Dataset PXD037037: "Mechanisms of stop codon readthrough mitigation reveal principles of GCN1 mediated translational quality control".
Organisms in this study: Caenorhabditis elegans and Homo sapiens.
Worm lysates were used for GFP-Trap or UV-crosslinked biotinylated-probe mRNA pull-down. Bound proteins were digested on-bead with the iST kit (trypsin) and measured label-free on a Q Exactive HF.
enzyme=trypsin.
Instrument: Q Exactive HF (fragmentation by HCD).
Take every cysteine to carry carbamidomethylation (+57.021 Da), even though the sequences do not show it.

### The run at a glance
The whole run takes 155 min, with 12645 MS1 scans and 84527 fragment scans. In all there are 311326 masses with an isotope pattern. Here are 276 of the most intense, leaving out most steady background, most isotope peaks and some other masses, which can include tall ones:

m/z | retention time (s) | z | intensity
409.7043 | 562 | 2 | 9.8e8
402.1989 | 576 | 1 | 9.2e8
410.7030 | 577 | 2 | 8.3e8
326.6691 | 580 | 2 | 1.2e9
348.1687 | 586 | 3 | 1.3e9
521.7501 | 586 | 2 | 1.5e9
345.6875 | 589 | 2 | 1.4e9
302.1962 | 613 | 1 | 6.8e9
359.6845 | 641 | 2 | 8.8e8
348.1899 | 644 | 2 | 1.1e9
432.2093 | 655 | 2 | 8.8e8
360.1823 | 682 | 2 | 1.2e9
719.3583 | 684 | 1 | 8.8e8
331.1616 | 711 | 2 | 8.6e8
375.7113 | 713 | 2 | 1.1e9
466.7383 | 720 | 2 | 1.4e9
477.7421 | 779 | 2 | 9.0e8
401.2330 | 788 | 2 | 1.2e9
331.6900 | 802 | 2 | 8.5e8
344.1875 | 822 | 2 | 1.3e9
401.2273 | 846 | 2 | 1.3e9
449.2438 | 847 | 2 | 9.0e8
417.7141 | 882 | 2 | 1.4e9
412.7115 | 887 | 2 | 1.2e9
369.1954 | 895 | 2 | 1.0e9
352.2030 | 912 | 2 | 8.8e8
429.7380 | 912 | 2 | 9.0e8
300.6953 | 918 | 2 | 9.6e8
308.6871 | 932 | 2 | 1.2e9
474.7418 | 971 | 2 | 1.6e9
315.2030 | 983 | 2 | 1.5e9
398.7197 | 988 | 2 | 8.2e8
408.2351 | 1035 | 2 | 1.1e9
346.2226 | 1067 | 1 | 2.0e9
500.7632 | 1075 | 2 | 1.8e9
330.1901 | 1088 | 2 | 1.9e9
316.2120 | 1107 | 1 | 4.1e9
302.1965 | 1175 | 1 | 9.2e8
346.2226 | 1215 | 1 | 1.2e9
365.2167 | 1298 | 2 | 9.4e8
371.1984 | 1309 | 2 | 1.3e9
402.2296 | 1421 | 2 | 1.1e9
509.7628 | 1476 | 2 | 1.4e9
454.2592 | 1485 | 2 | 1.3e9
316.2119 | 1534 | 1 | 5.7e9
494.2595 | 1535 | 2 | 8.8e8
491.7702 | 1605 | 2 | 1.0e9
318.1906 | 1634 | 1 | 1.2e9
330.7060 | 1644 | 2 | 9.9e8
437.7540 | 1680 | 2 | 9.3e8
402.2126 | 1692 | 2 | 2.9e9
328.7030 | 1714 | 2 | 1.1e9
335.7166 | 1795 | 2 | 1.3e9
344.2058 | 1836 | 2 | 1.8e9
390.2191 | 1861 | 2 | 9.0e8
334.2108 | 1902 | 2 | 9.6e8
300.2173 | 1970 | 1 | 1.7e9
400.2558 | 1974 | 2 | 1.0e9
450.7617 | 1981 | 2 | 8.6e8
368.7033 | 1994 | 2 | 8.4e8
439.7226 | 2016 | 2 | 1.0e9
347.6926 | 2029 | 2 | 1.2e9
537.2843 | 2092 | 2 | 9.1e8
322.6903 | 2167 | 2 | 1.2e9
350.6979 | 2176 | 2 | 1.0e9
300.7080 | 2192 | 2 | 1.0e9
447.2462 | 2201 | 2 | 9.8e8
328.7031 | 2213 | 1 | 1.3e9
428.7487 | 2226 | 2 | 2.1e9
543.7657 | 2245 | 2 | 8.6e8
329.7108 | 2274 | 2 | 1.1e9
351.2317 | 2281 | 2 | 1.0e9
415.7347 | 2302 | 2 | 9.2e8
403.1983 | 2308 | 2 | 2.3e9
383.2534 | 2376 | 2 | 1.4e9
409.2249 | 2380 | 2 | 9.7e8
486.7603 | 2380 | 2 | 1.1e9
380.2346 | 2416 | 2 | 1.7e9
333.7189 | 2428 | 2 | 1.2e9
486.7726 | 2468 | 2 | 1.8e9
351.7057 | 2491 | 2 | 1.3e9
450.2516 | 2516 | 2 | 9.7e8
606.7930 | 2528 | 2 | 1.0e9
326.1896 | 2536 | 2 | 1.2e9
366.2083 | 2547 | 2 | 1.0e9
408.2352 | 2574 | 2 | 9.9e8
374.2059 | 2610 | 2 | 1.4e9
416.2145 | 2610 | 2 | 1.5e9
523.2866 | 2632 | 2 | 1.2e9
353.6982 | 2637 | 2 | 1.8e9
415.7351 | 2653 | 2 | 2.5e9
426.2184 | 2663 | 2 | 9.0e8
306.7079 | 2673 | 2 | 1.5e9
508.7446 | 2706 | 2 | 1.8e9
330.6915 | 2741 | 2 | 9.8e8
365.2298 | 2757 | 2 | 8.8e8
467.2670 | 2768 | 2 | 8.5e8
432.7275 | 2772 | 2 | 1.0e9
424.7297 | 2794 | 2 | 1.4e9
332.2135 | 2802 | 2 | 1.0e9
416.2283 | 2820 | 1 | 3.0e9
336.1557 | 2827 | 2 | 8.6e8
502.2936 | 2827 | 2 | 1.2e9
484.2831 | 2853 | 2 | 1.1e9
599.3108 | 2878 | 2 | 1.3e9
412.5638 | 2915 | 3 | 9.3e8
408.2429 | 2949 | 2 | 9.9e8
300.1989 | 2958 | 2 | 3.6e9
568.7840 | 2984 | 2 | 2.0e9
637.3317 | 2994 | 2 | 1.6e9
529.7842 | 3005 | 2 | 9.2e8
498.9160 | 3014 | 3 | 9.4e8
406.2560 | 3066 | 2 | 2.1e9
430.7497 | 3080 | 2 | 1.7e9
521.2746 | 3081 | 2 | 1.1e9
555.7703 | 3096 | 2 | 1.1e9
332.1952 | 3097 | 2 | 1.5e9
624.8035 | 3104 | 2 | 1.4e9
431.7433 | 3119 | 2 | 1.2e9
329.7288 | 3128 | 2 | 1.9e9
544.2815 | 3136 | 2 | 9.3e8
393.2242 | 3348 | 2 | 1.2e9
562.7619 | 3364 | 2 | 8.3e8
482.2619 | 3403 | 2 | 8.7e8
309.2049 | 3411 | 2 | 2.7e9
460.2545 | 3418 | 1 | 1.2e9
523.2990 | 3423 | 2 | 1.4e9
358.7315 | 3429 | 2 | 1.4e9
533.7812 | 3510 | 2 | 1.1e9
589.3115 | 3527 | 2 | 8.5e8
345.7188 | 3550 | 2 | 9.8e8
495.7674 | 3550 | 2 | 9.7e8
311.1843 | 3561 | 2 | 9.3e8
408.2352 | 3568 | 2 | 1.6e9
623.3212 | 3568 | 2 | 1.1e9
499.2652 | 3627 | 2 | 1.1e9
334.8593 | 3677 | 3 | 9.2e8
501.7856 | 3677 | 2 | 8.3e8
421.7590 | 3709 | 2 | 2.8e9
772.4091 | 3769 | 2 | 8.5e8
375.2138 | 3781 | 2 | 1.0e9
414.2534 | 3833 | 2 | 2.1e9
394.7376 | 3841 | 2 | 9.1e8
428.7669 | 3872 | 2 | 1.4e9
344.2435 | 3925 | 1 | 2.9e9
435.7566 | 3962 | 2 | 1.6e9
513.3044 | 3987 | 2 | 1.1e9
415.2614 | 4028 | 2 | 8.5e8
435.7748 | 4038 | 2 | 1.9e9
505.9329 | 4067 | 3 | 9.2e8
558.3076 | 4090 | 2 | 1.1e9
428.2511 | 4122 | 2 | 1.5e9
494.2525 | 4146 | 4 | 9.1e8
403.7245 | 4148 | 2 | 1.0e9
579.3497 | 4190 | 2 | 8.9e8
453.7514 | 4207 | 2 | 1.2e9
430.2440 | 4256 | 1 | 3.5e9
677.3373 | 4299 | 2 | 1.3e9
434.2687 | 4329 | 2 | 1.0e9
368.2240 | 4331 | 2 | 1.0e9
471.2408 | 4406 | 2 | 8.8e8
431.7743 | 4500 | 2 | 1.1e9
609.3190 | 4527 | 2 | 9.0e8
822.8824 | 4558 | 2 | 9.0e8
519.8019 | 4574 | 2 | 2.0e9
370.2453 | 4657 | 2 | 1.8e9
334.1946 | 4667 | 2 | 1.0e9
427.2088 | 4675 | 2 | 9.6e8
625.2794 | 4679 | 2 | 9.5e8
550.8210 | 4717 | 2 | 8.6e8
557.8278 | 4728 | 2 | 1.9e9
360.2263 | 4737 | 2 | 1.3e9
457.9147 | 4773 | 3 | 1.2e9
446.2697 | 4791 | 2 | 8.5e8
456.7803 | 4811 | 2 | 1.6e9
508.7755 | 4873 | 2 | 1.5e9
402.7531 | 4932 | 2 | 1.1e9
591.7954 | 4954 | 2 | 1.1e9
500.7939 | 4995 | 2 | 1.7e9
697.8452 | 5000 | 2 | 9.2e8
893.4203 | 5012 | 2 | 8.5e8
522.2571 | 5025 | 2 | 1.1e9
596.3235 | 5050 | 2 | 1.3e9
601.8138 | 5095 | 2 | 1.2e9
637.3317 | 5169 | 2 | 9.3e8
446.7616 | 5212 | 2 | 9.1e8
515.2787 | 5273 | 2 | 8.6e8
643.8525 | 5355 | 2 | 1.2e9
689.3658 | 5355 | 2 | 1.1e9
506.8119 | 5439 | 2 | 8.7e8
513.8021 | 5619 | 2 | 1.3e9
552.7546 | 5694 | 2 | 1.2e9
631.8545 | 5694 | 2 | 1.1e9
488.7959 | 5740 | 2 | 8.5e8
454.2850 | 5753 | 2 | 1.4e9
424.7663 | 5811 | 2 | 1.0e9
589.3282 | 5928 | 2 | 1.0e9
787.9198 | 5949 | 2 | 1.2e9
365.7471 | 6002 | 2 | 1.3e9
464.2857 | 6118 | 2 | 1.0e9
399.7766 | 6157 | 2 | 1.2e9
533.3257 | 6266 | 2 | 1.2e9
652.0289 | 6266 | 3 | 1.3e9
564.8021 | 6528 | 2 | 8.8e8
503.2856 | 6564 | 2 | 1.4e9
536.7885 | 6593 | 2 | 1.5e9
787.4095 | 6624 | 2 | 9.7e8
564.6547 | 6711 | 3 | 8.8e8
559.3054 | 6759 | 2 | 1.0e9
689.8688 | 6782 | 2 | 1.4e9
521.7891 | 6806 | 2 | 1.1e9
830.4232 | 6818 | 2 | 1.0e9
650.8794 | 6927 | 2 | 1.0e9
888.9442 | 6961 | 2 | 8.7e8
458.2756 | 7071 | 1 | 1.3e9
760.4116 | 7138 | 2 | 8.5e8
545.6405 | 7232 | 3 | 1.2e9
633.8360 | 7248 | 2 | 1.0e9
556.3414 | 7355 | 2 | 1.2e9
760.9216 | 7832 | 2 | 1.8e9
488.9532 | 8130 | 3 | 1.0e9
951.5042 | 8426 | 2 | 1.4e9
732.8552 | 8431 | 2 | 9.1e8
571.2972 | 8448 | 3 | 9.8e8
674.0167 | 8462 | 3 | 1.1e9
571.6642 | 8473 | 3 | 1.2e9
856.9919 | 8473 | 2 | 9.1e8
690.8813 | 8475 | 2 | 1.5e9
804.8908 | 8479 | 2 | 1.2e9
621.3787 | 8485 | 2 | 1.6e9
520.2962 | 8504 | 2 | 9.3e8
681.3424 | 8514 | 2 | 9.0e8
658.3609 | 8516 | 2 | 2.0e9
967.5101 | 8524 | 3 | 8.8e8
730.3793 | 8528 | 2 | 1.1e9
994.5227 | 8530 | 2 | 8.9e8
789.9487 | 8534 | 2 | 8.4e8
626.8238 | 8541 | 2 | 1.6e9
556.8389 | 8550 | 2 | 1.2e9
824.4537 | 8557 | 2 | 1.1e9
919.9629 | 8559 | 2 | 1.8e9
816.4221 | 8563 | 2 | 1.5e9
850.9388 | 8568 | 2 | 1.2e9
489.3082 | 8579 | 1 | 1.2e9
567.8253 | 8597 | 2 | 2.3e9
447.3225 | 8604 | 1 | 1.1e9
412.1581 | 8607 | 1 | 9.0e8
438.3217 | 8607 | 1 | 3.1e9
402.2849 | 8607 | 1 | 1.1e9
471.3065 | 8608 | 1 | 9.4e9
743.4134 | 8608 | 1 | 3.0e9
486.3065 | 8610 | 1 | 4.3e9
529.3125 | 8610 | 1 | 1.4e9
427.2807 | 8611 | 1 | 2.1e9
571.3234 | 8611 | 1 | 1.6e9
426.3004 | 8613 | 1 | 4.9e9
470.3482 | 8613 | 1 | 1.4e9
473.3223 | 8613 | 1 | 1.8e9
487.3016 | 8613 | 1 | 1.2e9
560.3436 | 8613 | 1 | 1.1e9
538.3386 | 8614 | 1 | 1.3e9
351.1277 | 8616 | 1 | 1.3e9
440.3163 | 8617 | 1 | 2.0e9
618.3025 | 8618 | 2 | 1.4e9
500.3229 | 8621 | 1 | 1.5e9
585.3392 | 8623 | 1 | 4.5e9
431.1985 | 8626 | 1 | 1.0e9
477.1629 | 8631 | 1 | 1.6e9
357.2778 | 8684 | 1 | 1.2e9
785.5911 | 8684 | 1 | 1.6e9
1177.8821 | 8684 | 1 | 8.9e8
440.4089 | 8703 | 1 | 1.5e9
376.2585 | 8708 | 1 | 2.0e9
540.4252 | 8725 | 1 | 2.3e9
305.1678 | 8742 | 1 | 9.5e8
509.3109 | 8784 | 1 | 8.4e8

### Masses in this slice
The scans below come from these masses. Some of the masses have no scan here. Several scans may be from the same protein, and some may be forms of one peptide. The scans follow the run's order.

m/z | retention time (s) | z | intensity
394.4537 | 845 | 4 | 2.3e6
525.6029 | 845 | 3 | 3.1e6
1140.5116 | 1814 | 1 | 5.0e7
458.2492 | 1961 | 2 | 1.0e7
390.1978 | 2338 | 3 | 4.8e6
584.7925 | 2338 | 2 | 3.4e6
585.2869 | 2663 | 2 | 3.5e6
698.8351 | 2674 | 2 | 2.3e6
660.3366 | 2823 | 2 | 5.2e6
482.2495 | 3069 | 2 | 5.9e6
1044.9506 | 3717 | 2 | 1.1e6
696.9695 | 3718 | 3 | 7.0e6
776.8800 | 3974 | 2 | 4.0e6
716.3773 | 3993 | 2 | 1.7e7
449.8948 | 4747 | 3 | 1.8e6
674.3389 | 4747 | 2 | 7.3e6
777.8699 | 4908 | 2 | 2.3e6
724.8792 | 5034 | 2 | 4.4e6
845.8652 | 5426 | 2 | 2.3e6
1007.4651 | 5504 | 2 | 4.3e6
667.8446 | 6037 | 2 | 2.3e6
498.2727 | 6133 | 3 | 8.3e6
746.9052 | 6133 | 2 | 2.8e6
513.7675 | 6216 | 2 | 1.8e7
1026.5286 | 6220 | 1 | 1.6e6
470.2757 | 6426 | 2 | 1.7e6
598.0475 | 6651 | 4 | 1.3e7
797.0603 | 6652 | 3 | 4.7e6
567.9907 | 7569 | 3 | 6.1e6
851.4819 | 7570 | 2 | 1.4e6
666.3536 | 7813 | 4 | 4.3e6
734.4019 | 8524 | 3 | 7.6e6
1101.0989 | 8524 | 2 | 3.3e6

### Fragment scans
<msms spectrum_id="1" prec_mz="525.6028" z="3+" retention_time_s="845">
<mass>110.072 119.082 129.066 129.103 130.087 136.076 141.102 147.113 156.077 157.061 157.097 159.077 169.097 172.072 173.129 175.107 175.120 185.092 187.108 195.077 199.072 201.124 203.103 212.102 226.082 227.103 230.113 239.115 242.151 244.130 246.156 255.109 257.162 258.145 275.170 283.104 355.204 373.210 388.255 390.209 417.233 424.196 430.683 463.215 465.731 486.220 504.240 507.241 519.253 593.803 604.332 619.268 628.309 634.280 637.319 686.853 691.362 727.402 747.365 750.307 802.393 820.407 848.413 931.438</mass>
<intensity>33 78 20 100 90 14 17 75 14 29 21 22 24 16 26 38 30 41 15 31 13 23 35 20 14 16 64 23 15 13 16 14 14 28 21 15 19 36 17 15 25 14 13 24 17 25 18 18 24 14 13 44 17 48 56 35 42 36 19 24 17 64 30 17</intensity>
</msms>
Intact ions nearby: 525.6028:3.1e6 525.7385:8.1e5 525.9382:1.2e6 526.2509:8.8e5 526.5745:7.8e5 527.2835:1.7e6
Plausible peptides:
- TTVSSEDKPEKPEK (confidence 90%)
From: Uncharacterized protein (CELE_Y38H6C.15, Q9XX46)
Peak annotations: 129.103 = y1-H2O+, 130.087 = y1-NH3+, 147.113 = y1+, 637.319 = y11++, 185.092 = b2-H2O+, 175.107 = a2+, 727.402 = y6+, 373.210 = y3+, 203.103 = b2+, 686.853 = y12++, 848.413 = b8+, 258.145 = y2-H2O+, 355.204 = y3-H2O+, 628.309 = y11-H2O++, 242.151 = y4-H2O++, 187.108 = y3++, 593.803 = y10++
Another precursor seems to contribute: TQESSELQK (2+, m/z 525.26): 230.113 = b2+, 275.170 = y2+, 388.255 = y3+, 604.332 = y5+, 691.362 = y6+, 820.407 = y7+

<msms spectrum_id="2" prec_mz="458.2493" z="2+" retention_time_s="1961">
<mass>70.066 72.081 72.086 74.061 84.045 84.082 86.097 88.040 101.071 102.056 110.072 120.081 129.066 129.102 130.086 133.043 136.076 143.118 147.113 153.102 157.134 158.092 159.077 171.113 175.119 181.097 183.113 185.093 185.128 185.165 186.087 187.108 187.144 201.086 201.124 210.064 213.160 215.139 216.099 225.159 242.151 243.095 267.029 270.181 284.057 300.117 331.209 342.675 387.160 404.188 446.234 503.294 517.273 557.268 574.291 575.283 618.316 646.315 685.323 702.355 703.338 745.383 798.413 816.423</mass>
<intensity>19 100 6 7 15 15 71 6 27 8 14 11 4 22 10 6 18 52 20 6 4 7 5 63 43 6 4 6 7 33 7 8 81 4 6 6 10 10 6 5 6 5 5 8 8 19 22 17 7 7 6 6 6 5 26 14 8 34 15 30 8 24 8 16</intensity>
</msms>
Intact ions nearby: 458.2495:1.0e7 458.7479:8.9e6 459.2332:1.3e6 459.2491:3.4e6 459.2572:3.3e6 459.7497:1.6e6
Plausible peptides:
- VAVAEDGVR (confidence 99%)
From: a variant or close relative of Phosphate carrier protein, mitochondrial (CELE_T05F1.8, Q9XUR1)
Peak annotations: 72.081 = imm V, 171.113 = b2+, 143.118 = a2+, 175.119 = y1+, 646.315 = y6+, 745.383 = y7+, 331.209 = y3+, 816.423 = y8+, 84.045 = imm E-H2O, 575.283 = y5+, 798.413 = y8-H2O+, 102.056 = imm E, 270.181 = b3+, 158.092 = y1-NH3+, 88.040 = imm D, 242.151 = AVA internal, 446.234 = y4+, 153.102 = b2-H2O+, 557.268 = y5-H2O+

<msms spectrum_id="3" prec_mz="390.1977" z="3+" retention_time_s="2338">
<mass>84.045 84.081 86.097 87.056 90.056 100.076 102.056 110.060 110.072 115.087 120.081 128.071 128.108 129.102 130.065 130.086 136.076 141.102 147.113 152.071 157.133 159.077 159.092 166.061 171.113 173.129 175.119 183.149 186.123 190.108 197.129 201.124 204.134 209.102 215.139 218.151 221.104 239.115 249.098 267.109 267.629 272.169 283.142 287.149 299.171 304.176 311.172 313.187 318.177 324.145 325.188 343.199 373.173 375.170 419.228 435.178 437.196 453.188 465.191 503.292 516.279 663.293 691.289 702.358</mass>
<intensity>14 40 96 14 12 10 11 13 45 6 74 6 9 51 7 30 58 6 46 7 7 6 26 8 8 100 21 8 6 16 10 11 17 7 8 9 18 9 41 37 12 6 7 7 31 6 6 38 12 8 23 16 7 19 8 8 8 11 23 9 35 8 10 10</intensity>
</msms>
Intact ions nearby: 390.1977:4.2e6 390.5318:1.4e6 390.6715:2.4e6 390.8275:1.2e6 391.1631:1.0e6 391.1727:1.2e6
Plausible peptides:
- SIEHWPTNGK (confidence 99%)
From: Large ribosomal subunit protein mL50 (mrpl-50, Q22623)
Peak annotations: 173.129 = a2+, 86.097 = imm L/I, 129.102 = y1-H2O+, 147.113 = y1+, 110.072 = imm H, 84.081 = imm K-NH3, 516.279 = y5+, 130.086 = y1-NH3+, 159.092 = imm W, 204.134 = y2+, 84.045 = imm E-H2O, 87.056 = imm N, 318.177 = y3+, 102.056 = imm E, 453.188 = EHW internal, 201.124 = b2+, 702.358 = y6+, 419.228 = y4+, 435.178 = EHW-H2O internal, 186.123 = y2-H2O+

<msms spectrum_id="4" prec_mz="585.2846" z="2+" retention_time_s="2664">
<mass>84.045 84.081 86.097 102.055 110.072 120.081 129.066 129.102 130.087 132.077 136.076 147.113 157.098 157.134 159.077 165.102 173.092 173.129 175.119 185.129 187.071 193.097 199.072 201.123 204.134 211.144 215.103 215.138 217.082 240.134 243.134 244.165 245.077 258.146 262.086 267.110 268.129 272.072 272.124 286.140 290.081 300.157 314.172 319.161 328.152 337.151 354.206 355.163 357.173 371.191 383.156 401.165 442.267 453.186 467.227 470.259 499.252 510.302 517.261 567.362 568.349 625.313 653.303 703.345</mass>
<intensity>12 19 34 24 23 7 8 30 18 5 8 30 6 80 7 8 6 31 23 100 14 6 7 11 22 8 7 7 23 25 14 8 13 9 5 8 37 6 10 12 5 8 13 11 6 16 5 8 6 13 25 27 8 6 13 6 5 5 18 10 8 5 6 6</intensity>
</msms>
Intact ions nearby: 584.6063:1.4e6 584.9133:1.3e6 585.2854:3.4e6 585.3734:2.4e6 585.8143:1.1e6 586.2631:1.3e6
Against scan 3, the neutral mass is about 0.98 Da heavier. Recurring here: scan 3's b2+, y1+ and y2+. Shifted by that mass: scan 3's y3+ to 319.161, y5+ to 517.261, y6+ to 703.345.
Plausible peptides:
- SIEHWPTN[Deamidated]GK (confidence 98%)
From: Large ribosomal subunit protein mL50 (mrpl-50, Q22623)
Peak annotations: 86.097 = imm L/I, 173.129 = a2+, 129.102 = y1-H2O+, 147.113 = y1+, 102.055 = imm E, 110.072 = imm H, 204.134 = y2+, 84.081 = imm K-NH3, 130.087 = y1-NH3+, 517.261 = y5+, 467.227 = b4+, 84.045 = imm E-H2O, 319.161 = y3+, 201.123 = b2+, 703.345 = y6+, 653.303 = b5+, 453.186 = EHW internal, 625.313 = a5+, 499.252 = y5-H2O+

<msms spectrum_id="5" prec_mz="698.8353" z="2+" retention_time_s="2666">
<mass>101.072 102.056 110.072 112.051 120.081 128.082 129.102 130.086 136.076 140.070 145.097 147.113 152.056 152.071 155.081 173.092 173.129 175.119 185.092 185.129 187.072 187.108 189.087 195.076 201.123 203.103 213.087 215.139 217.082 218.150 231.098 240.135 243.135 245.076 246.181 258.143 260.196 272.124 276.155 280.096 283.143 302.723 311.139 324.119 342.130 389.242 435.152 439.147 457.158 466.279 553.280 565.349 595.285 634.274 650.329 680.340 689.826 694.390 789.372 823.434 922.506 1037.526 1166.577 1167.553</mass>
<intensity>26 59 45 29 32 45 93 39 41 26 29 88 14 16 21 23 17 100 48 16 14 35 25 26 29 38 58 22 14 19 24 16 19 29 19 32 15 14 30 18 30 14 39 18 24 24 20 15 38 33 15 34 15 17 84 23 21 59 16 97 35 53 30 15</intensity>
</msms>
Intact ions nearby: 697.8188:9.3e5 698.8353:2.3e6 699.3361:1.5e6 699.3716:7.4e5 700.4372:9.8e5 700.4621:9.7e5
Plausible peptides:
- ETEDVEEVYKR (confidence 99%)
From: Large ribosomal subunit protein mL52 (CELE_Y95D11A.1, Q9U1P7)
Peak annotations: 175.119 = y1+, 823.434 = y6+, 102.056 = a1+, 694.390 = y5+, 213.087 = b2-H2O+, 1037.526 = y8+, 136.076 = imm Y, 457.158 = b4-H2O+, 203.103 = a2+, 922.506 = y7+, 565.349 = y4+, 466.279 = y3+, 1166.577 = y9+, 342.130 = b3-H2O+, 231.098 = b2+, 689.826 = p-H2O++

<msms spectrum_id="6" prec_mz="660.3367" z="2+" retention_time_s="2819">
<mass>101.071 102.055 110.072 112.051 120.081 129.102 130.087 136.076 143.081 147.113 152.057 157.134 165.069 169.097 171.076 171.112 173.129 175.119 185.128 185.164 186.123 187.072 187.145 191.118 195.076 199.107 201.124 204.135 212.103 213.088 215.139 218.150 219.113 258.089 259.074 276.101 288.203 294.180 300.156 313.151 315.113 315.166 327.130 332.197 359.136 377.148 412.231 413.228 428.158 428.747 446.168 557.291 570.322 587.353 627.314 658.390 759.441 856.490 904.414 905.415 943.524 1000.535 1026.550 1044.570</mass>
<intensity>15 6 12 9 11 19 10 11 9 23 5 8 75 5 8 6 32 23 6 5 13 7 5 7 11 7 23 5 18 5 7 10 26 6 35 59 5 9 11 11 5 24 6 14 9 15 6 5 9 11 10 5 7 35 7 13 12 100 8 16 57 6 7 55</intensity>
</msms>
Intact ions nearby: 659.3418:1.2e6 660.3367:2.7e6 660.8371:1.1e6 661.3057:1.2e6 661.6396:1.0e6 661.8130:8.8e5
Plausible peptides:
- M[Oxidation]QTSPTAPTTLR (confidence 99%)
From: Phosphate carrier protein, mitochondrial (CELE_T05F1.8, Q9XUR1)
Peak annotations: 856.490 = y8+, 276.101 = b2+, 943.524 = y9+, 1044.570 = y10+, 587.353 = y5+, 259.074 = b2-NH3+, 175.119 = y1+, 212.103 = b2-CH4SO+, 101.071 = imm Q, 377.148 = b3+, 658.390 = y6+, 759.441 = y7+, 428.747 = y8++, 300.156 = PTT internal, 313.151 = b3-CH4SO+, 446.168 = b4-H2O+, 359.136 = b3-H2O+, 570.322 = y5-NH3+, 199.107 = PT internal, 1026.550 = y10-H2O+, 215.139 = TL internal, 258.089 = b2-H2O+, 171.112 = PT-CO internal, 187.145 = TL-CO internal, 288.203 = y2+, 169.097 = AP internal

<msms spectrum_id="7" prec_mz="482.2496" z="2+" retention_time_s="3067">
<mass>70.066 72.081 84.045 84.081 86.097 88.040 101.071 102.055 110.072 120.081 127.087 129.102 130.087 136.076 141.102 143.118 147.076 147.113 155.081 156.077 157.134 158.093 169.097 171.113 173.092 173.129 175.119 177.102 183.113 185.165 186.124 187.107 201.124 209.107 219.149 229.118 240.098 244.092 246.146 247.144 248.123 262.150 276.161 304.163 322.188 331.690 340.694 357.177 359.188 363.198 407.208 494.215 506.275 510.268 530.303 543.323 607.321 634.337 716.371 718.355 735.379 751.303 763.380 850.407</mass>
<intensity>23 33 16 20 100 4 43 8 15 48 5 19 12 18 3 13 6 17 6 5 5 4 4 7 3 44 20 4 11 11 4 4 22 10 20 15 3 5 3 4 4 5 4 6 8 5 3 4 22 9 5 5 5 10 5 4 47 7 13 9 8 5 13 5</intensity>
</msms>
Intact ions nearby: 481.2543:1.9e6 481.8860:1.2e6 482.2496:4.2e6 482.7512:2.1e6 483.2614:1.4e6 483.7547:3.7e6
Plausible peptides:
- LDQPFTSR (confidence 99%)
From: Uncharacterized protein B0464.6 (B0464.6, Q03564)
Peak annotations: 86.097 = imm L/I, 120.081 = imm F, 607.321 = y5+, 101.071 = imm Q, 70.066 = imm P, 201.124 = a2+, 359.188 = y6-H2O++, 175.119 = y1+, 84.045 = imm Q-NH3, 229.118 = b2+, 510.268 = y4+, 363.198 = y3+, 718.355 = y6-NH3+, 735.379 = y6+, 304.163 = y5++, 262.150 = y2+, 850.407 = y7+, 244.092 = DQ internal, 158.093 = y1-NH3+, 88.040 = imm D, 357.177 = b3+

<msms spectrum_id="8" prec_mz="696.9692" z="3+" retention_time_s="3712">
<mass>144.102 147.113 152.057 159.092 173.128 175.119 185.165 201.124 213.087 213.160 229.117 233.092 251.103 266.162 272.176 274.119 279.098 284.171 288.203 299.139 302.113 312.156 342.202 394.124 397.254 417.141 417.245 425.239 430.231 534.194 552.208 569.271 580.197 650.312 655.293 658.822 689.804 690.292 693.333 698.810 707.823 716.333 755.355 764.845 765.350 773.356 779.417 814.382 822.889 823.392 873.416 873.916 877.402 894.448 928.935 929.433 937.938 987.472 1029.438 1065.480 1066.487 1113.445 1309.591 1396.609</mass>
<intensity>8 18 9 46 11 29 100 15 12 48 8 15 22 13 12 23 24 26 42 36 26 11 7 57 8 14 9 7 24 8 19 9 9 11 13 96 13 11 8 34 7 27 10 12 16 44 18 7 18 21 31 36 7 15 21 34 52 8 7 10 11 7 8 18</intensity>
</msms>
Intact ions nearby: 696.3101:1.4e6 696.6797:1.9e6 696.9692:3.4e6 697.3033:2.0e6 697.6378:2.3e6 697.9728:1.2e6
Plausible peptides:
- YDDWISGDNEDGSHTIHK (confidence 99%)
From: Cleft lip and palate transmembrane protein 1 homolog (CELE_R166.2, Q22003)
Peak annotations: 394.124 = b3+, 159.092 = imm W, 698.810 = y13++, 284.171 = y2+, 279.098 = b2+, 251.103 = a2+, 552.208 = a4+, 147.113 = y1+, 779.417 = y7+, 1396.609 = y13+, 894.448 = y8+, 417.141 = DDW internal, 689.804 = y13-H2O++, 266.162 = y2-H2O+, 655.293 = y12++, 690.292 = y13-NH3++, 755.355 = y14++, 569.271 = y10++, 580.197 = b4+, 1309.591 = y12+, 397.254 = y3+

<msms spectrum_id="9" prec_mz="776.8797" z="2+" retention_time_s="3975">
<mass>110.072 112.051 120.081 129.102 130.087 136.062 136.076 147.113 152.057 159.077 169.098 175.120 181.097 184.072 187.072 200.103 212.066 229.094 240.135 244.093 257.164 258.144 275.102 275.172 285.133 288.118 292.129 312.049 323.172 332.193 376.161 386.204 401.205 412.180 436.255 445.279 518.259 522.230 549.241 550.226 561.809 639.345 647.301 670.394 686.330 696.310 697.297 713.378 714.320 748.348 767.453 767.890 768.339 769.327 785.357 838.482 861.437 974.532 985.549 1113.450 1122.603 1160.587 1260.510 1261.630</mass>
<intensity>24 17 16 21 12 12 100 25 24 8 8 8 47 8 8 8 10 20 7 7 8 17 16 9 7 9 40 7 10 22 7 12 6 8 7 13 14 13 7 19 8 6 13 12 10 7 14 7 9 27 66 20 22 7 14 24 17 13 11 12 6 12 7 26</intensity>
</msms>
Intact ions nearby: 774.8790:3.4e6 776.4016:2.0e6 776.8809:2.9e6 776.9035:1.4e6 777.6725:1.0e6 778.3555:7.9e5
Plausible peptides:
- YQTGELLTEDQQK (confidence 99%)
From: Uncharacterized protein B0464.6 (B0464.6, Q03564)
Peak annotations: 136.076 = imm Y, 292.129 = b2+, 748.348 = y6+, 1261.630 = y11+, 147.113 = y1+, 129.102 = y1-H2O+, 258.144 = y2-NH3+, 861.437 = y7+, 275.102 = b2-NH3+, 518.259 = y4+, 647.301 = y5+, 1160.587 = y10+, 130.087 = y1-NH3+, 386.204 = y3-NH3+, 288.118 = TGE internal, 275.172 = y2+, 257.164 = y2-H2O+, 401.205 = TGEL internal
Another precursor seems to contribute: QATEHFAPPQLGQK (2+, m/z 776.40): 200.103 = b2+, 332.193 = y3+, 445.279 = y4+, 670.394 = y6+, 714.320 = b6+, 785.357 = b7+, 838.482 = y8+, 985.549 = y9+, 1122.603 = y10+

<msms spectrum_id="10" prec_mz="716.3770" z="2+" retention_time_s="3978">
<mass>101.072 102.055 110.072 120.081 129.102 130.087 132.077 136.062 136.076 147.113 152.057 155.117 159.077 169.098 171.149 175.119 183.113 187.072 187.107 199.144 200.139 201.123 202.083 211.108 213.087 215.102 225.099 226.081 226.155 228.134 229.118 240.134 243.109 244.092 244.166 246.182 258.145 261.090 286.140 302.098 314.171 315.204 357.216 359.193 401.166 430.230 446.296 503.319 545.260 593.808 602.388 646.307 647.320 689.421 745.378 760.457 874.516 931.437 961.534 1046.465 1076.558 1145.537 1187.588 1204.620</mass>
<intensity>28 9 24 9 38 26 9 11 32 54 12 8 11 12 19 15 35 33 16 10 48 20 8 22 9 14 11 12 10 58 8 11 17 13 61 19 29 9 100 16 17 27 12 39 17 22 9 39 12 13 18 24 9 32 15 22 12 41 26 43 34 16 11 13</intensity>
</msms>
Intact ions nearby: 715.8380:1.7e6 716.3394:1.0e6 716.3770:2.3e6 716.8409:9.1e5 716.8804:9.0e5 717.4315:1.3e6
Plausible peptides:
- LNQDSNASVGSLVK (confidence 99%)
From: Phosphate carrier protein, mitochondrial (CELE_T05F1.8, Q9XUR1)
Peak annotations: 228.134 = b2+, 147.113 = y1+, 200.139 = a2+, 503.319 = y5+, 129.102 = y1-H2O+, 1076.558 = y11+, 689.421 = y7+, 258.145 = ASV internal, 101.072 = imm Q, 961.534 = y10+, 130.087 = y1-NH3+, 760.457 = y8+, 211.108 = b2-NH3+, 246.182 = y2+, 602.388 = y6+, 1204.620 = y12+, 593.808 = y12-H2O++, 357.216 = VGSL internal, 1187.588 = y12-NH3+, 240.134 = ASV-H2O internal, 446.296 = y4+

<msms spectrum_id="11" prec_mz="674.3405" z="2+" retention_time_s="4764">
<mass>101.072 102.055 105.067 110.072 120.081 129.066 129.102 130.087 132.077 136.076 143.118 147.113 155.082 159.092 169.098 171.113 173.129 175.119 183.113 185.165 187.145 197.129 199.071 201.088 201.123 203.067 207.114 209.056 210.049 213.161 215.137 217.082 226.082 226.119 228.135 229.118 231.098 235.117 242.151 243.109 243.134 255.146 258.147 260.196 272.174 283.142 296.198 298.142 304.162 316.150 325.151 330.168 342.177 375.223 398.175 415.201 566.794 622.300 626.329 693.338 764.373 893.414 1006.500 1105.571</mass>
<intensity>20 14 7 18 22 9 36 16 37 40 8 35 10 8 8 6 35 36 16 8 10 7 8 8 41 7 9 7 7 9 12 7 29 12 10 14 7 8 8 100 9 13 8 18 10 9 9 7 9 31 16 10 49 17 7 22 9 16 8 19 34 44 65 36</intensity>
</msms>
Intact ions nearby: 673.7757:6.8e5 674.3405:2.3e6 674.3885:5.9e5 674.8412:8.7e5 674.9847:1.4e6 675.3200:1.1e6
Plausible peptides:
- NQVLEAASSCLR (confidence 99%)
From: Large ribosomal subunit protein mL50 (mrpl-50, Q22623)
Peak annotations: 243.109 = b2+, 1006.500 = y9+, 342.177 = b3+, 893.414 = y8+, 1105.571 = y10+, 175.119 = y1+, 764.373 = y7+, 226.082 = b2-NH3+, 101.072 = imm Q, 693.338 = y6+, 325.151 = b3-NH3+, 622.300 = y5+, 102.055 = imm E

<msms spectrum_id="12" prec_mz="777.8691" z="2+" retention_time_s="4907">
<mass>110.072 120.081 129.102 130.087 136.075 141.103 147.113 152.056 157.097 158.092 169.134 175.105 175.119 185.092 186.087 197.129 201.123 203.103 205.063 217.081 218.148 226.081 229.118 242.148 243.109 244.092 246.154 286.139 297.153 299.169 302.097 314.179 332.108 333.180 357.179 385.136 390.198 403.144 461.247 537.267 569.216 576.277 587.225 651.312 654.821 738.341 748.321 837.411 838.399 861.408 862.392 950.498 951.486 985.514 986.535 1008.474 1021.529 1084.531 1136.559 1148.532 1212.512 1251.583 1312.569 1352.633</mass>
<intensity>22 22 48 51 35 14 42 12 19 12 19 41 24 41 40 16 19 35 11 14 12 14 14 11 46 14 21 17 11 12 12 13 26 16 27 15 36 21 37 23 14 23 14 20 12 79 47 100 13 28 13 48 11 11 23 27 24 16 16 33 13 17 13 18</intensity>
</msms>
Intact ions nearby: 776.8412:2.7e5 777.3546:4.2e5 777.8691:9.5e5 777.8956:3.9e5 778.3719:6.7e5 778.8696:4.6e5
Plausible peptides:
- TTTDDAIVSNFGGEK (confidence 99%)
From: Ubiquitin carboxyl-terminal hydrolase 7 (math-33, Q7JKC3)
Peak annotations: 837.411 = y8+, 738.341 = y7+, 130.087 = y1-NH3+, 950.498 = y9+, 129.102 = y1-H2O+, 147.113 = y1+, 185.092 = b2-H2O+, 390.198 = y4+, 203.103 = b2+, 332.108 = TDD internal, 1021.529 = y10+, 537.267 = y5+, 120.081 = imm F, 403.144 = TDDA internal, 651.312 = y6+, 1352.633 = y13+, 286.139 = b3-H2O+, 1251.583 = y12+, 1136.559 = y11+, 333.180 = y3+, 244.092 = GGE internal, 217.081 = TD internal, 226.081 = GGE-H2O internal, 587.225 = b6-H2O+, 302.097 = DDA internal

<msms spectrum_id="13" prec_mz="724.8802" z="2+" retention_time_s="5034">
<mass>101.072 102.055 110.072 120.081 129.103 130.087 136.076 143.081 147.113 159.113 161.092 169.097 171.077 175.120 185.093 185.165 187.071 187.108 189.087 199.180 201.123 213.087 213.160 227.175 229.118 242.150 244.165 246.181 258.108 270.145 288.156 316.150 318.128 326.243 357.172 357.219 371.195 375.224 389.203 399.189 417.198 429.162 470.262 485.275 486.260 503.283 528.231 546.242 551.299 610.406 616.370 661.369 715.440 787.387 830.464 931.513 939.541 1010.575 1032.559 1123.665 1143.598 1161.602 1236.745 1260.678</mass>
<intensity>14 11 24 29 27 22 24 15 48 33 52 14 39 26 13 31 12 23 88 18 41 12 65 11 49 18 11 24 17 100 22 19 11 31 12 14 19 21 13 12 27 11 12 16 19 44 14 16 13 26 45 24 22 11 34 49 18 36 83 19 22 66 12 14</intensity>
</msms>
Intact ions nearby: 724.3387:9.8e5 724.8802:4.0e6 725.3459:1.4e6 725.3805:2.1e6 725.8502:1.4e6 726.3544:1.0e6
Plausible peptides:
- TSVETTDVIQEVK (confidence 99%)
From: Endoplasmic reticulum-Golgi intermediate compartment protein 3 (ergi-3, Q93878)
Peak annotations: 270.145 = b3-H2O+, 189.087 = b2+, 1032.559 = y9+, 1161.602 = y10+, 213.160 = VI internal, 161.092 = a2+, 931.513 = y8+, 229.118 = VE internal, 147.113 = y1+, 616.370 = y5+, 503.283 = y4+, 201.123 = VE-CO internal, 171.077 = b2-H2O+, 830.464 = y7+, 159.113 = SV-CO internal, 185.165 = VI-CO internal, 417.198 = b4+, 129.103 = y1-H2O+, 246.181 = y2+, 187.108 = SV internal, 715.440 = y6+, 1143.598 = y10-H2O+, 288.156 = b3+, 130.087 = y1-NH3+, 375.224 = y3+, 486.260 = y4-NH3+, 316.150 = SVE internal, 371.195 = IQE internal, 242.150 = IQ internal, 258.108 = QE internal, 485.275 = y4-H2O+, 1260.678 = y11+, 169.097 = SV-H2O internal, 101.072 = imm Q, 389.203 = a4+, 470.262 = VIQE internal, 399.189 = b4-H2O+, 318.128 = TTD internal, 102.055 = imm E

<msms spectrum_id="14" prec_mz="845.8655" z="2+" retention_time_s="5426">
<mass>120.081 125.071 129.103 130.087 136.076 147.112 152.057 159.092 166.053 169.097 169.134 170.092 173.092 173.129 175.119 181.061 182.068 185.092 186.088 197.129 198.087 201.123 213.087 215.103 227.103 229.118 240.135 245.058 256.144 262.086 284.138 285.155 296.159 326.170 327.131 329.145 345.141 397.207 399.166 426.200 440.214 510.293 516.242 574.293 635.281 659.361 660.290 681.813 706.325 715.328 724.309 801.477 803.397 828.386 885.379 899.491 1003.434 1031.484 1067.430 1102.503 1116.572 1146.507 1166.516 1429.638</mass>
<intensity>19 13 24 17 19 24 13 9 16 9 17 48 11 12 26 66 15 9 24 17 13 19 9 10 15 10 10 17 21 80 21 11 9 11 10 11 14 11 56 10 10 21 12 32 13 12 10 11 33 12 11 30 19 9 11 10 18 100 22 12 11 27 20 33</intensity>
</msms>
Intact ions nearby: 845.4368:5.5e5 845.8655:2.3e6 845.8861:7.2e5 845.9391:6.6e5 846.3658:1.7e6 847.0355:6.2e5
Plausible peptides:
- NM[Oxidation]PWDPEVANQMDK (confidence 90%)
From: Large ribosomal subunit protein mL50 (mrpl-50, Q22623)
Peak annotations: 1031.484 = y9+, 262.086 = b2+, 399.166 = PWD internal, 706.325 = y6+, 1429.638 = y12+, 1146.507 = y10+, 147.112 = y1+, 129.103 = y1-H2O+, 245.058 = b2-NH3+, 130.087 = y1-NH3+, 198.087 = b2-CH4SO+, 635.281 = y5+, 715.328 = y12++, 516.242 = y9++, 285.155 = VAN internal, 326.170 = PEV internal, 397.207 = PEVA internal, 159.092 = imm W

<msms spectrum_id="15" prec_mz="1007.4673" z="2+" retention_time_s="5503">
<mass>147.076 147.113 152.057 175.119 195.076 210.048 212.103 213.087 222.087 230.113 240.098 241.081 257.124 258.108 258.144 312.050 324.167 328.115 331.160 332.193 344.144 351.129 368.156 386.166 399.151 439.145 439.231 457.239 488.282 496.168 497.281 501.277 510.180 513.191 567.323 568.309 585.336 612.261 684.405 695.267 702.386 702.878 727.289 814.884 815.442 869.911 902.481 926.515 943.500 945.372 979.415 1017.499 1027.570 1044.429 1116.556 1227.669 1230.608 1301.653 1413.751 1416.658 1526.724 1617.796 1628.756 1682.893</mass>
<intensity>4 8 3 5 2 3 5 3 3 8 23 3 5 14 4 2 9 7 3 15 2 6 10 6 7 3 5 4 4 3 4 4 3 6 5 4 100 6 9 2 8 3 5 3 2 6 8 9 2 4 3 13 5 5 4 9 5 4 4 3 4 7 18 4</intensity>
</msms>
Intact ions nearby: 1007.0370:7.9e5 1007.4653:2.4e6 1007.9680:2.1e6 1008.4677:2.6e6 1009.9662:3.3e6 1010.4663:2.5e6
Plausible peptides:
- EQQPDDANVDSMVPGVGQK (confidence 99%)
From: MTTase N-terminal domain-containing protein (CELE_Y92H12BL.4, Q9BKW0)
Peak annotations: 585.336 = y6+, 240.098 = b2-H2O+, 1628.756 = y16+, 332.193 = y3+, 258.108 = b2+, 1017.499 = y10+, 368.156 = b3-H2O+, 684.405 = y7+, 147.113 = y1+, 902.481 = y9+, 230.113 = a2+, 328.115 = PDD internal, 399.151 = PDDA internal, 869.911 = y17-H2O++, 513.191 = PDDAN internal, 612.261 = PDDANV internal, 386.166 = b3+, 439.231 = PGVGQ internal, 257.124 = QQ internal, 1230.608 = y12+, 488.282 = y5+, 568.309 = y6-NH3+, 1301.653 = y13+, 258.144 = y2-NH3+, 213.087 = PD internal, 241.081 = b2-NH3+, 814.884 = y16++, 979.415 = b9-H2O+, 815.442 = y8+, 695.267 = b6-H2O+

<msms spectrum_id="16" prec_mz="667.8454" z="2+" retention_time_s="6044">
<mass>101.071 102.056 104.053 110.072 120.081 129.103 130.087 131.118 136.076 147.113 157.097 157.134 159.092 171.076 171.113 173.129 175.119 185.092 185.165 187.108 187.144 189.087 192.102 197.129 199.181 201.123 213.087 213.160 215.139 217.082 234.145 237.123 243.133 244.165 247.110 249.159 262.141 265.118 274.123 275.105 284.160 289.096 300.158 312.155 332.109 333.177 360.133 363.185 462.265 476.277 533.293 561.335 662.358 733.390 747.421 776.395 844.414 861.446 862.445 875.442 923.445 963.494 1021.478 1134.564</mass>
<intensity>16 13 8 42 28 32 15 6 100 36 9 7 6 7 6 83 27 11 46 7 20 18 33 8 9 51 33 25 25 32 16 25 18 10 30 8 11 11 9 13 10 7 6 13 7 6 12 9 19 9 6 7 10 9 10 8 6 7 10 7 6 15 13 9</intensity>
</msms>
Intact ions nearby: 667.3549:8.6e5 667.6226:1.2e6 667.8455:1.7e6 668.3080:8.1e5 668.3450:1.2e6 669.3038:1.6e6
Plausible peptides:
- TVICQAWLESK (confidence 99%)
From: CCCH-type zinc finger protein oma-1 (oma-1, G5EC86) (or a close relative)
Peak annotations: 173.129 = a2+, 201.123 = b2+, 147.113 = y1+, 129.103 = y1-H2O+, 234.145 = y2+, 101.071 = imm Q, 130.087 = y1-NH3+, 1021.478 = y8+, 102.056 = imm E, 360.133 = CQA internal, 662.358 = y5+, 363.185 = y3+, 476.277 = y4+, 733.390 = y6+, 1134.564 = y9+, 861.446 = y7+, 844.414 = y7-NH3+, 159.092 = imm W

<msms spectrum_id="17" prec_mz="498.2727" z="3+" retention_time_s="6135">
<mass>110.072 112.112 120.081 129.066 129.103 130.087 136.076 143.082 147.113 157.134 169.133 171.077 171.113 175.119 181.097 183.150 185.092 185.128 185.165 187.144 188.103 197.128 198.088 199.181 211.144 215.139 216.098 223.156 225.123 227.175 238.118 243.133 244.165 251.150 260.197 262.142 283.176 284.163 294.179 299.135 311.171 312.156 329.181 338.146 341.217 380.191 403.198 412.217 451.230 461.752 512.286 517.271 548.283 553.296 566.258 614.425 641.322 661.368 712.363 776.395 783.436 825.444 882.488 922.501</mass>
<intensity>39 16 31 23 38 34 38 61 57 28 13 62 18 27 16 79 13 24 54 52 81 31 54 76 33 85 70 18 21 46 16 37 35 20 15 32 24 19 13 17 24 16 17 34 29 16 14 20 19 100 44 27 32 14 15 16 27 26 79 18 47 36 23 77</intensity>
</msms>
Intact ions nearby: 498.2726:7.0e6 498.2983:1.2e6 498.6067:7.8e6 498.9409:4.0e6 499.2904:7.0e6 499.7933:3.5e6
Plausible peptides:
- NTILEPLAEHIDK (confidence 99%)
From: Uncharacterized protein B0464.6 (B0464.6, Q03564)
Peak annotations: 461.752 = y8++, 188.103 = a2+, 712.363 = y6+, 922.501 = y8+, 216.098 = b2+, 147.113 = y1+, 198.088 = b2-H2O+, 512.286 = y4+, 110.072 = imm H, 129.103 = y1-H2O+, 825.444 = y7+, 338.146 = AEH internal, 130.087 = y1-NH3+, 262.142 = y2+, 548.283 = PLAEH internal, 641.322 = y5+, 517.271 = y9-H2O++, 661.368 = PLAEHI internal, 311.171 = b3-H2O+, 451.230 = LAEH internal, 329.181 = b3+, 312.156 = b3-NH3+, 380.191 = EHI internal, 553.296 = b5-H2O+

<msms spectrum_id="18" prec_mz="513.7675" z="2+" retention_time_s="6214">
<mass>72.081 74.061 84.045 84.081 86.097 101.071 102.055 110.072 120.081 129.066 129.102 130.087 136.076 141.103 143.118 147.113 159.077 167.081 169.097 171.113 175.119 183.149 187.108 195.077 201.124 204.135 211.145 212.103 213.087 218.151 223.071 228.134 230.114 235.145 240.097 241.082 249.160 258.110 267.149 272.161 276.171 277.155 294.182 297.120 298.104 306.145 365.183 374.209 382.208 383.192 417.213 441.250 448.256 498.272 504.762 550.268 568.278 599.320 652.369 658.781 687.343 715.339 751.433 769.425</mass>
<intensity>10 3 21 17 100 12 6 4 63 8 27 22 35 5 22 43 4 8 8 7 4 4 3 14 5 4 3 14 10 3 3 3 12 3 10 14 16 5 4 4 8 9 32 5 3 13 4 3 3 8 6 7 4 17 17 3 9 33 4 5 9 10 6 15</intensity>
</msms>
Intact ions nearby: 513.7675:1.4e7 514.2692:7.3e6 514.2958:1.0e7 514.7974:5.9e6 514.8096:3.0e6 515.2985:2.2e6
Plausible peptides:
- QEGLTGFFK (confidence 99%)
From: Phosphate carrier protein, mitochondrial (CELE_T05F1.8, Q9XUR1)
Peak annotations: 86.097 = imm L/I, 120.081 = imm F, 147.113 = y1+, 599.320 = y5+, 294.182 = y2+, 129.102 = y1-H2O+, 130.087 = y1-NH3+, 143.118 = GL-CO internal, 84.045 = imm E-H2O, 504.762 = p-H2O++, 498.272 = y4+, 84.081 = imm K-NH3, 769.425 = y7+, 241.082 = b2-NH3+, 306.145 = TGF internal, 230.114 = a2+, 101.071 = a1+, 715.339 = b7-H2O+, 240.097 = b2-H2O+, 277.155 = y2-NH3+, 568.278 = b6-H2O+, 276.171 = y2-H2O+, 441.250 = y3+, 171.113 = GL internal, 102.055 = imm E, 297.120 = b3-H2O+, 258.110 = b2+, 272.161 = GLT internal, 159.077 = TG internal, 298.104 = b3-NH3+, 74.061 = imm T

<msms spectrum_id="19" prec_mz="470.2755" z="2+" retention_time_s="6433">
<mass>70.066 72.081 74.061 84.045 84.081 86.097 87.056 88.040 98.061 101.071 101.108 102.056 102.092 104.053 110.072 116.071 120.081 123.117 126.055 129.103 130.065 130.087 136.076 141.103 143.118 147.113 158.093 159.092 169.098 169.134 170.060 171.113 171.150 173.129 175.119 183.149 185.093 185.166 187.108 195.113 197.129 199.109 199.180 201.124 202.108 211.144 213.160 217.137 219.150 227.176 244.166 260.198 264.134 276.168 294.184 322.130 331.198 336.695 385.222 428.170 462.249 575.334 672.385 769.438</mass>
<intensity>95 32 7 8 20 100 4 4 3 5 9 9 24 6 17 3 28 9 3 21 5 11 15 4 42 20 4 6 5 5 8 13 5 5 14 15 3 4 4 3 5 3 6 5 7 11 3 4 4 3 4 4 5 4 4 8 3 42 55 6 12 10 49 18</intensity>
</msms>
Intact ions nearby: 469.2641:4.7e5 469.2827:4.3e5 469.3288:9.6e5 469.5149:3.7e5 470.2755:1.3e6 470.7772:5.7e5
Plausible peptides:
- GLPPLWTR (confidence 99%)
From: Phosphate carrier protein, mitochondrial (CELE_T05F1.8, Q9XUR1)
Peak annotations: 86.097 = imm L/I, 70.066 = imm P, 385.222 = y6++, 672.385 = y5+, 336.695 = y5++, 143.118 = a2+, 769.438 = y6+, 183.149 = LP-CO internal, 175.119 = y1+, 171.113 = b2+, 462.249 = y3+, 211.144 = LP internal, 575.334 = y4+, 74.061 = imm T, 159.092 = imm W, 158.093 = y1-NH3+, 276.168 = y2+, 195.113 = PP internal

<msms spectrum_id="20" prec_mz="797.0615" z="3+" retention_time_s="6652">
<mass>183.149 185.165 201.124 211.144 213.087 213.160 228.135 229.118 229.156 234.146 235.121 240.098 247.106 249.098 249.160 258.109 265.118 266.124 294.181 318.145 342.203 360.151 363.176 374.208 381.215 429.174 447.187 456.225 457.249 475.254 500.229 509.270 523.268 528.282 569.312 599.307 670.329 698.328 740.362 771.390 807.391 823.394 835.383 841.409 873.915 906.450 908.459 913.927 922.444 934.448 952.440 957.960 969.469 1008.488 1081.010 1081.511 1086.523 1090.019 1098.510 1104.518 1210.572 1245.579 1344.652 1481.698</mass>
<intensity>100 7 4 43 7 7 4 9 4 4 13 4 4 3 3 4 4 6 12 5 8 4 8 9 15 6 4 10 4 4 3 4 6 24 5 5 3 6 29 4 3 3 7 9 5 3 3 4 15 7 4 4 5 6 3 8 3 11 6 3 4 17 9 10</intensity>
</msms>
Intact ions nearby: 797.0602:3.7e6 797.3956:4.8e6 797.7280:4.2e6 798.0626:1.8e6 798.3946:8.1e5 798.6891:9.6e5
Plausible peptides:
- PIYTAPHQHVFEQTPDFSFK (confidence 99%)
From: Large ribosomal subunit protein mL52 (CELE_Y95D11A.1, Q9U1P7)
Peak annotations: 183.149 = a2+, 211.144 = b2+, 740.362 = y6+, 528.282 = y4+, 1245.579 = y10+, 922.444 = y15++, 381.215 = y3+, 235.121 = PH internal, 294.181 = y2+, 1090.019 = y18++, 1481.698 = y12+, 841.409 = y7+, 1344.652 = y11+, 374.208 = b3+, 363.176 = PHQ internal, 1081.511 = y18-NH3++, 213.087 = PD internal, 523.268 = b9++, 1008.488 = y17++, 266.124 = HQ internal, 1098.510 = y9+, 969.469 = y8+, 599.307 = PHQHV internal, 873.915 = y14++, 258.109 = EQ internal, 247.106 = YT-H2O internal, 457.249 = b4-H2O+, 240.098 = EQ-H2O internal, 475.254 = b4+, 957.960 = y16++, 952.440 = y8-NH3+, 913.927 = y15-NH3++, 447.187 = PDFS internal, 265.118 = YT internal, 1081.010 = y18-H2O++, 823.394 = y7-H2O+, 908.459 = b8+

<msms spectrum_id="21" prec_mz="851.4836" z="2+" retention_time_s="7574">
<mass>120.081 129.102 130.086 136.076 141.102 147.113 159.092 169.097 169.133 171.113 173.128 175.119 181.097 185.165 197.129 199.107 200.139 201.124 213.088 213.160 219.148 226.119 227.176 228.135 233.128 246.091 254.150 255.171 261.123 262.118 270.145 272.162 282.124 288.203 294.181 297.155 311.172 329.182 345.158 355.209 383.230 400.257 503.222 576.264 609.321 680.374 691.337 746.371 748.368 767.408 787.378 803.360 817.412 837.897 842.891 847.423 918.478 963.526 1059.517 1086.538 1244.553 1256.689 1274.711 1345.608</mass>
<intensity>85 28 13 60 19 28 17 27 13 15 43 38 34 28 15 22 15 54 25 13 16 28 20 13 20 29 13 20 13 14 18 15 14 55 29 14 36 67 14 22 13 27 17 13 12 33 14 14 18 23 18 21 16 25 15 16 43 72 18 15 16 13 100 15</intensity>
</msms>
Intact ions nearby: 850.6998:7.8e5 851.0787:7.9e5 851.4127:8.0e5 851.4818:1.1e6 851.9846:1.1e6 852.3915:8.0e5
Plausible peptides:
- SLAGVPTLPVSPLDHAK (confidence 99%)
From: CCCH-type zinc finger protein oma-1 (oma-1, G5EC86)
Peak annotations: 1274.711 = y12+, 963.526 = y9+, 329.182 = b4+, 201.124 = b2+, 173.128 = a2+, 311.172 = b4-H2O+, 680.374 = y6+, 129.102 = y1-H2O+, 147.113 = y1+, 767.408 = y7+, 355.209 = y3+, 200.139 = y2-H2O+, 272.162 = b3+, 1256.689 = y12-H2O+, 228.135 = AGV internal, 254.150 = b3-H2O+, 130.086 = y1-NH3+, 609.321 = PVSPLD internal

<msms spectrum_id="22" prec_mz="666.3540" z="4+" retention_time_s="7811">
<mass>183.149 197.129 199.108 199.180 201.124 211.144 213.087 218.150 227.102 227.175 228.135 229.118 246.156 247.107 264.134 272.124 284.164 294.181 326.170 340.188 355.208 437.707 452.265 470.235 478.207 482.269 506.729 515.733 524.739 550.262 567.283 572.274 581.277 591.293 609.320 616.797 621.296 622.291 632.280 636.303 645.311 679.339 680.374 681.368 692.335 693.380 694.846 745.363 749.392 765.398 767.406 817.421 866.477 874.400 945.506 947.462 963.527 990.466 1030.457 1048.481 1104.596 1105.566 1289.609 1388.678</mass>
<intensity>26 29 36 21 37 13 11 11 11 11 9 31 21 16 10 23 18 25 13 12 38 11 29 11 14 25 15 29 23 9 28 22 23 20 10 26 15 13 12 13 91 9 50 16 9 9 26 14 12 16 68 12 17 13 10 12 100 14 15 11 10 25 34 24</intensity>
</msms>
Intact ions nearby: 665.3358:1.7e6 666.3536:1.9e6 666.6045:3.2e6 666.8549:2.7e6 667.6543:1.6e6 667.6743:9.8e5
Relative to scan 21, the neutral mass is about 960.43 Da heavier. Recurring here: that scan's y3+, y6+, y7+ and y9+. Shifted by that mass: that scan's b4+ to 1289.609 (b12+ here).
Plausible peptides:
- IDEHHLESSLAGVPTLPVSPLDHAK (confidence 99%)
From: CCCH-type zinc finger protein oma-1 (oma-1, G5EC86)
Peak annotations: 963.527 = y9+, 645.311 = b12++, 767.406 = y7+, 680.374 = y6+, 355.208 = y3+, 201.124 = a2+, 199.108 = PT internal, 1289.609 = b12+, 229.118 = b2+, 515.733 = b9-H2O++, 197.129 = VP internal, 183.149 = LP-CO internal, 694.846 = b13++, 616.797 = b11++, 482.269 = y9++, 1388.678 = b13+, 581.277 = b10++, 524.739 = b9++, 572.274 = b10-H2O++, 866.477 = y8+, 1030.457 = b9-H2O+, 745.363 = b6+, 874.400 = b7+, 326.170 = PLD internal, 211.144 = LP internal, 636.303 = b12-H2O++, 632.280 = b5+, 749.392 = y7-H2O+, 1048.481 = b9+, 470.235 = y4+, 218.150 = y2+, 437.707 = b7++, 945.506 = y9-H2O+, 609.320 = y23++++, 228.135 = AGV internal

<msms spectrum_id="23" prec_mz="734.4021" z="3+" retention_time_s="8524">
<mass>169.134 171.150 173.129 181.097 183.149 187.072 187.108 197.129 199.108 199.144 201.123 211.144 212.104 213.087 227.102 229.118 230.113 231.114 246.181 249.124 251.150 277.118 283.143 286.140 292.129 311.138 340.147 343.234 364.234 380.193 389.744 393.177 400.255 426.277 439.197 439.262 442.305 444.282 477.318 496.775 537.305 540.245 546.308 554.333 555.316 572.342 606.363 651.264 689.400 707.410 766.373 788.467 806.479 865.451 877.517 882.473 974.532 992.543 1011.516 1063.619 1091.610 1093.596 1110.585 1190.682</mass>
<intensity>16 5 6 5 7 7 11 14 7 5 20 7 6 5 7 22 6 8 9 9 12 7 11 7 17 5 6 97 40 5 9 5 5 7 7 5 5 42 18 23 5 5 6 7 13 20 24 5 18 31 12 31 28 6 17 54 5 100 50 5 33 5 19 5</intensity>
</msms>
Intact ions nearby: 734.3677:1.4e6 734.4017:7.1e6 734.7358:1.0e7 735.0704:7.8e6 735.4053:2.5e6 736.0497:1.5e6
Plausible peptides:
- LLHLETVADVVEFYQTPVK (confidence 99%)
From: Large ribosomal subunit protein mL50 (mrpl-50, Q22623)
Peak annotations: 992.543 = b9+, 343.234 = y3+, 882.473 = y7+, 1011.516 = y8+, 444.282 = y4+, 364.234 = b3+, 1091.610 = b10+, 707.410 = b6+, 788.467 = b7-H2O+, 806.479 = b7+, 606.363 = b5+, 496.775 = b9++, 229.118 = VE internal, 572.342 = y5+, 201.123 = TV internal, 1110.585 = y9+, 689.400 = b6-H2O+, 477.318 = b4+, 877.517 = b8+, 292.129 = YQ internal, 169.134 = PV-CO internal, 197.129 = PV internal, 555.316 = y5-NH3+, 251.150 = LH internal, 283.143 = FY-CO internal, 246.181 = y2+, 249.124 = EF-CO internal, 277.118 = EF internal, 286.140 = VAD internal, 199.108 = TP internal, 554.333 = y5-H2O+, 187.072 = AD internal, 439.197 = FYQ internal, 865.451 = y7-NH3+, 546.308 = b10++, 230.113 = QT internal, 212.104 = QT-H2O internal, 173.129 = TV-CO internal, 311.138 = FY internal, 393.177 = YQT internal, 974.532 = b9-H2O+, 171.150 = VV-CO internal, 1190.682 = b11+, 380.193 = HLE internal, 199.144 = VV internal, 181.097 = TP-H2O internal, 537.305 = b10-H2O++, 540.245 = FYQT internal, 439.262 = b8++, 1063.619 = a10+

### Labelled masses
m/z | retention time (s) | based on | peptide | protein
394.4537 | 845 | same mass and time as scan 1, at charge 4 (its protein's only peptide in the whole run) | TTVSSEDKPEKPEK | Uncharacterized protein (Q9XX46) (rests on one peptide)
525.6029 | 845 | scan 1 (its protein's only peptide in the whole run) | TTVSSEDKPEKPEK | Uncharacterized protein (Q9XX46) (rests on one peptide)
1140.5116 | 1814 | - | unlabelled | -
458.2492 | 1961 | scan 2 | VAVAEDGVR | a variant or close relative of Phosphate carrier protein, mitochondrial (Q9XUR1)
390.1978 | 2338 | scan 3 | SIEHWPTNGK | mrpl-50
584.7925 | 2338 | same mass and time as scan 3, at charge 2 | SIEHWPTNGK | mrpl-50
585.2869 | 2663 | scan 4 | SIEHWPTN[Deamidated]GK | mrpl-50
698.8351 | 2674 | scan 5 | ETEDVEEVYKR | Large ribosomal subunit protein mL52 (Q9U1P7)
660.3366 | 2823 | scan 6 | M[Oxidation]QTSPTAPTTLR | Phosphate carrier protein, mitochondrial (Q9XUR1)
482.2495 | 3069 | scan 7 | LDQPFTSR | B0464.6
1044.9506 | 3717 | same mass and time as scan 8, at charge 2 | YDDWISGDNEDGSHTIHK | Cleft lip and palate transmembrane protein 1 homolog (Q22003)
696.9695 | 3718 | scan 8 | YDDWISGDNEDGSHTIHK | Cleft lip and palate transmembrane protein 1 homolog (Q22003)
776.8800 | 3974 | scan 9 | YQTGELLTEDQQK | B0464.6
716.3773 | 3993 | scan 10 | LNQDSNASVGSLVK | Phosphate carrier protein, mitochondrial (Q9XUR1)
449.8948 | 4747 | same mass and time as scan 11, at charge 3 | NQVLEAASSCLR | mrpl-50
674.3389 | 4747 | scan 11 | NQVLEAASSCLR | mrpl-50
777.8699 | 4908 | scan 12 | TTTDDAIVSNFGGEK | math-33
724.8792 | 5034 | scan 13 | TSVETTDVIQEVK | ergi-3
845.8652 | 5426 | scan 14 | NM[Oxidation]PWDPEVANQMDK | mrpl-50
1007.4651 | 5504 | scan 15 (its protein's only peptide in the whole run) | EQQPDDANVDSMVPGVGQK | MTTase N-terminal domain-containing protein (Q9BKW0) (rests on one peptide)
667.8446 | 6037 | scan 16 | TVICQAWLESK | oma-1 (or a close relative)
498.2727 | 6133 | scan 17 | NTILEPLAEHIDK | B0464.6
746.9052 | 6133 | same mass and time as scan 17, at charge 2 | NTILEPLAEHIDK | B0464.6
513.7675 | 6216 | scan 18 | QEGLTGFFK | Phosphate carrier protein, mitochondrial (Q9XUR1)
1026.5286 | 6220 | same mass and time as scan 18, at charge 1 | QEGLTGFFK | Phosphate carrier protein, mitochondrial (Q9XUR1)
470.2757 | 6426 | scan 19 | GLPPLWTR | Phosphate carrier protein, mitochondrial (Q9XUR1)
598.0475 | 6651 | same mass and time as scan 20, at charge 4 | PIYTAPHQHVFEQTPDFSFK | Large ribosomal subunit protein mL52 (Q9U1P7)
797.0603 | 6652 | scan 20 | PIYTAPHQHVFEQTPDFSFK | Large ribosomal subunit protein mL52 (Q9U1P7)
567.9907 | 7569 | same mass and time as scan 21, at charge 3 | SLAGVPTLPVSPLDHAK | oma-1
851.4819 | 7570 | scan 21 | SLAGVPTLPVSPLDHAK | oma-1
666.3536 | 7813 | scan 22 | IDEHHLESSLAGVPTLPVSPLDHAK | oma-1
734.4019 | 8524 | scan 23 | LLHLETVADVVEFYQTPVK | mrpl-50
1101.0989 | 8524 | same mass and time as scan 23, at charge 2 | LLHLETVADVVEFYQTPVK | mrpl-50

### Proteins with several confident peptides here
- Scans 2, 6, 10, 18 and 19: 5 peptides of Phosphate carrier protein, mitochondrial (CELE_T05F1.8, Q9XUR1) or of its close relatives.
- Scans 3, 4, 11, 14 and 23: 4 peptides of Large ribosomal subunit protein mL50 (mrpl-50, Q22623). These scans cover residues 100-111, 143-171 and 254-267 of its 285 residues.
- Scans 5 and 20: 2 peptides of Large ribosomal subunit protein mL52 (CELE_Y95D11A.1, Q9U1P7). These scans cover residues 57-76 and 108-118 of its 144 residues.
- Scans 7, 9 and 17: 3 peptides of Uncharacterized protein B0464.6 (B0464.6, Q03564). These scans cover residues 381-393, 405-417 and 546-553 of its 643 residues.
- Scans 16, 21 and 22: 3 peptides of CCCH-type zinc finger protein oma-1 (oma-1, G5EC86). These scans cover residues 11-35 and 115-125 of its 407 residues. 1 of the peptides could also come from a close relative.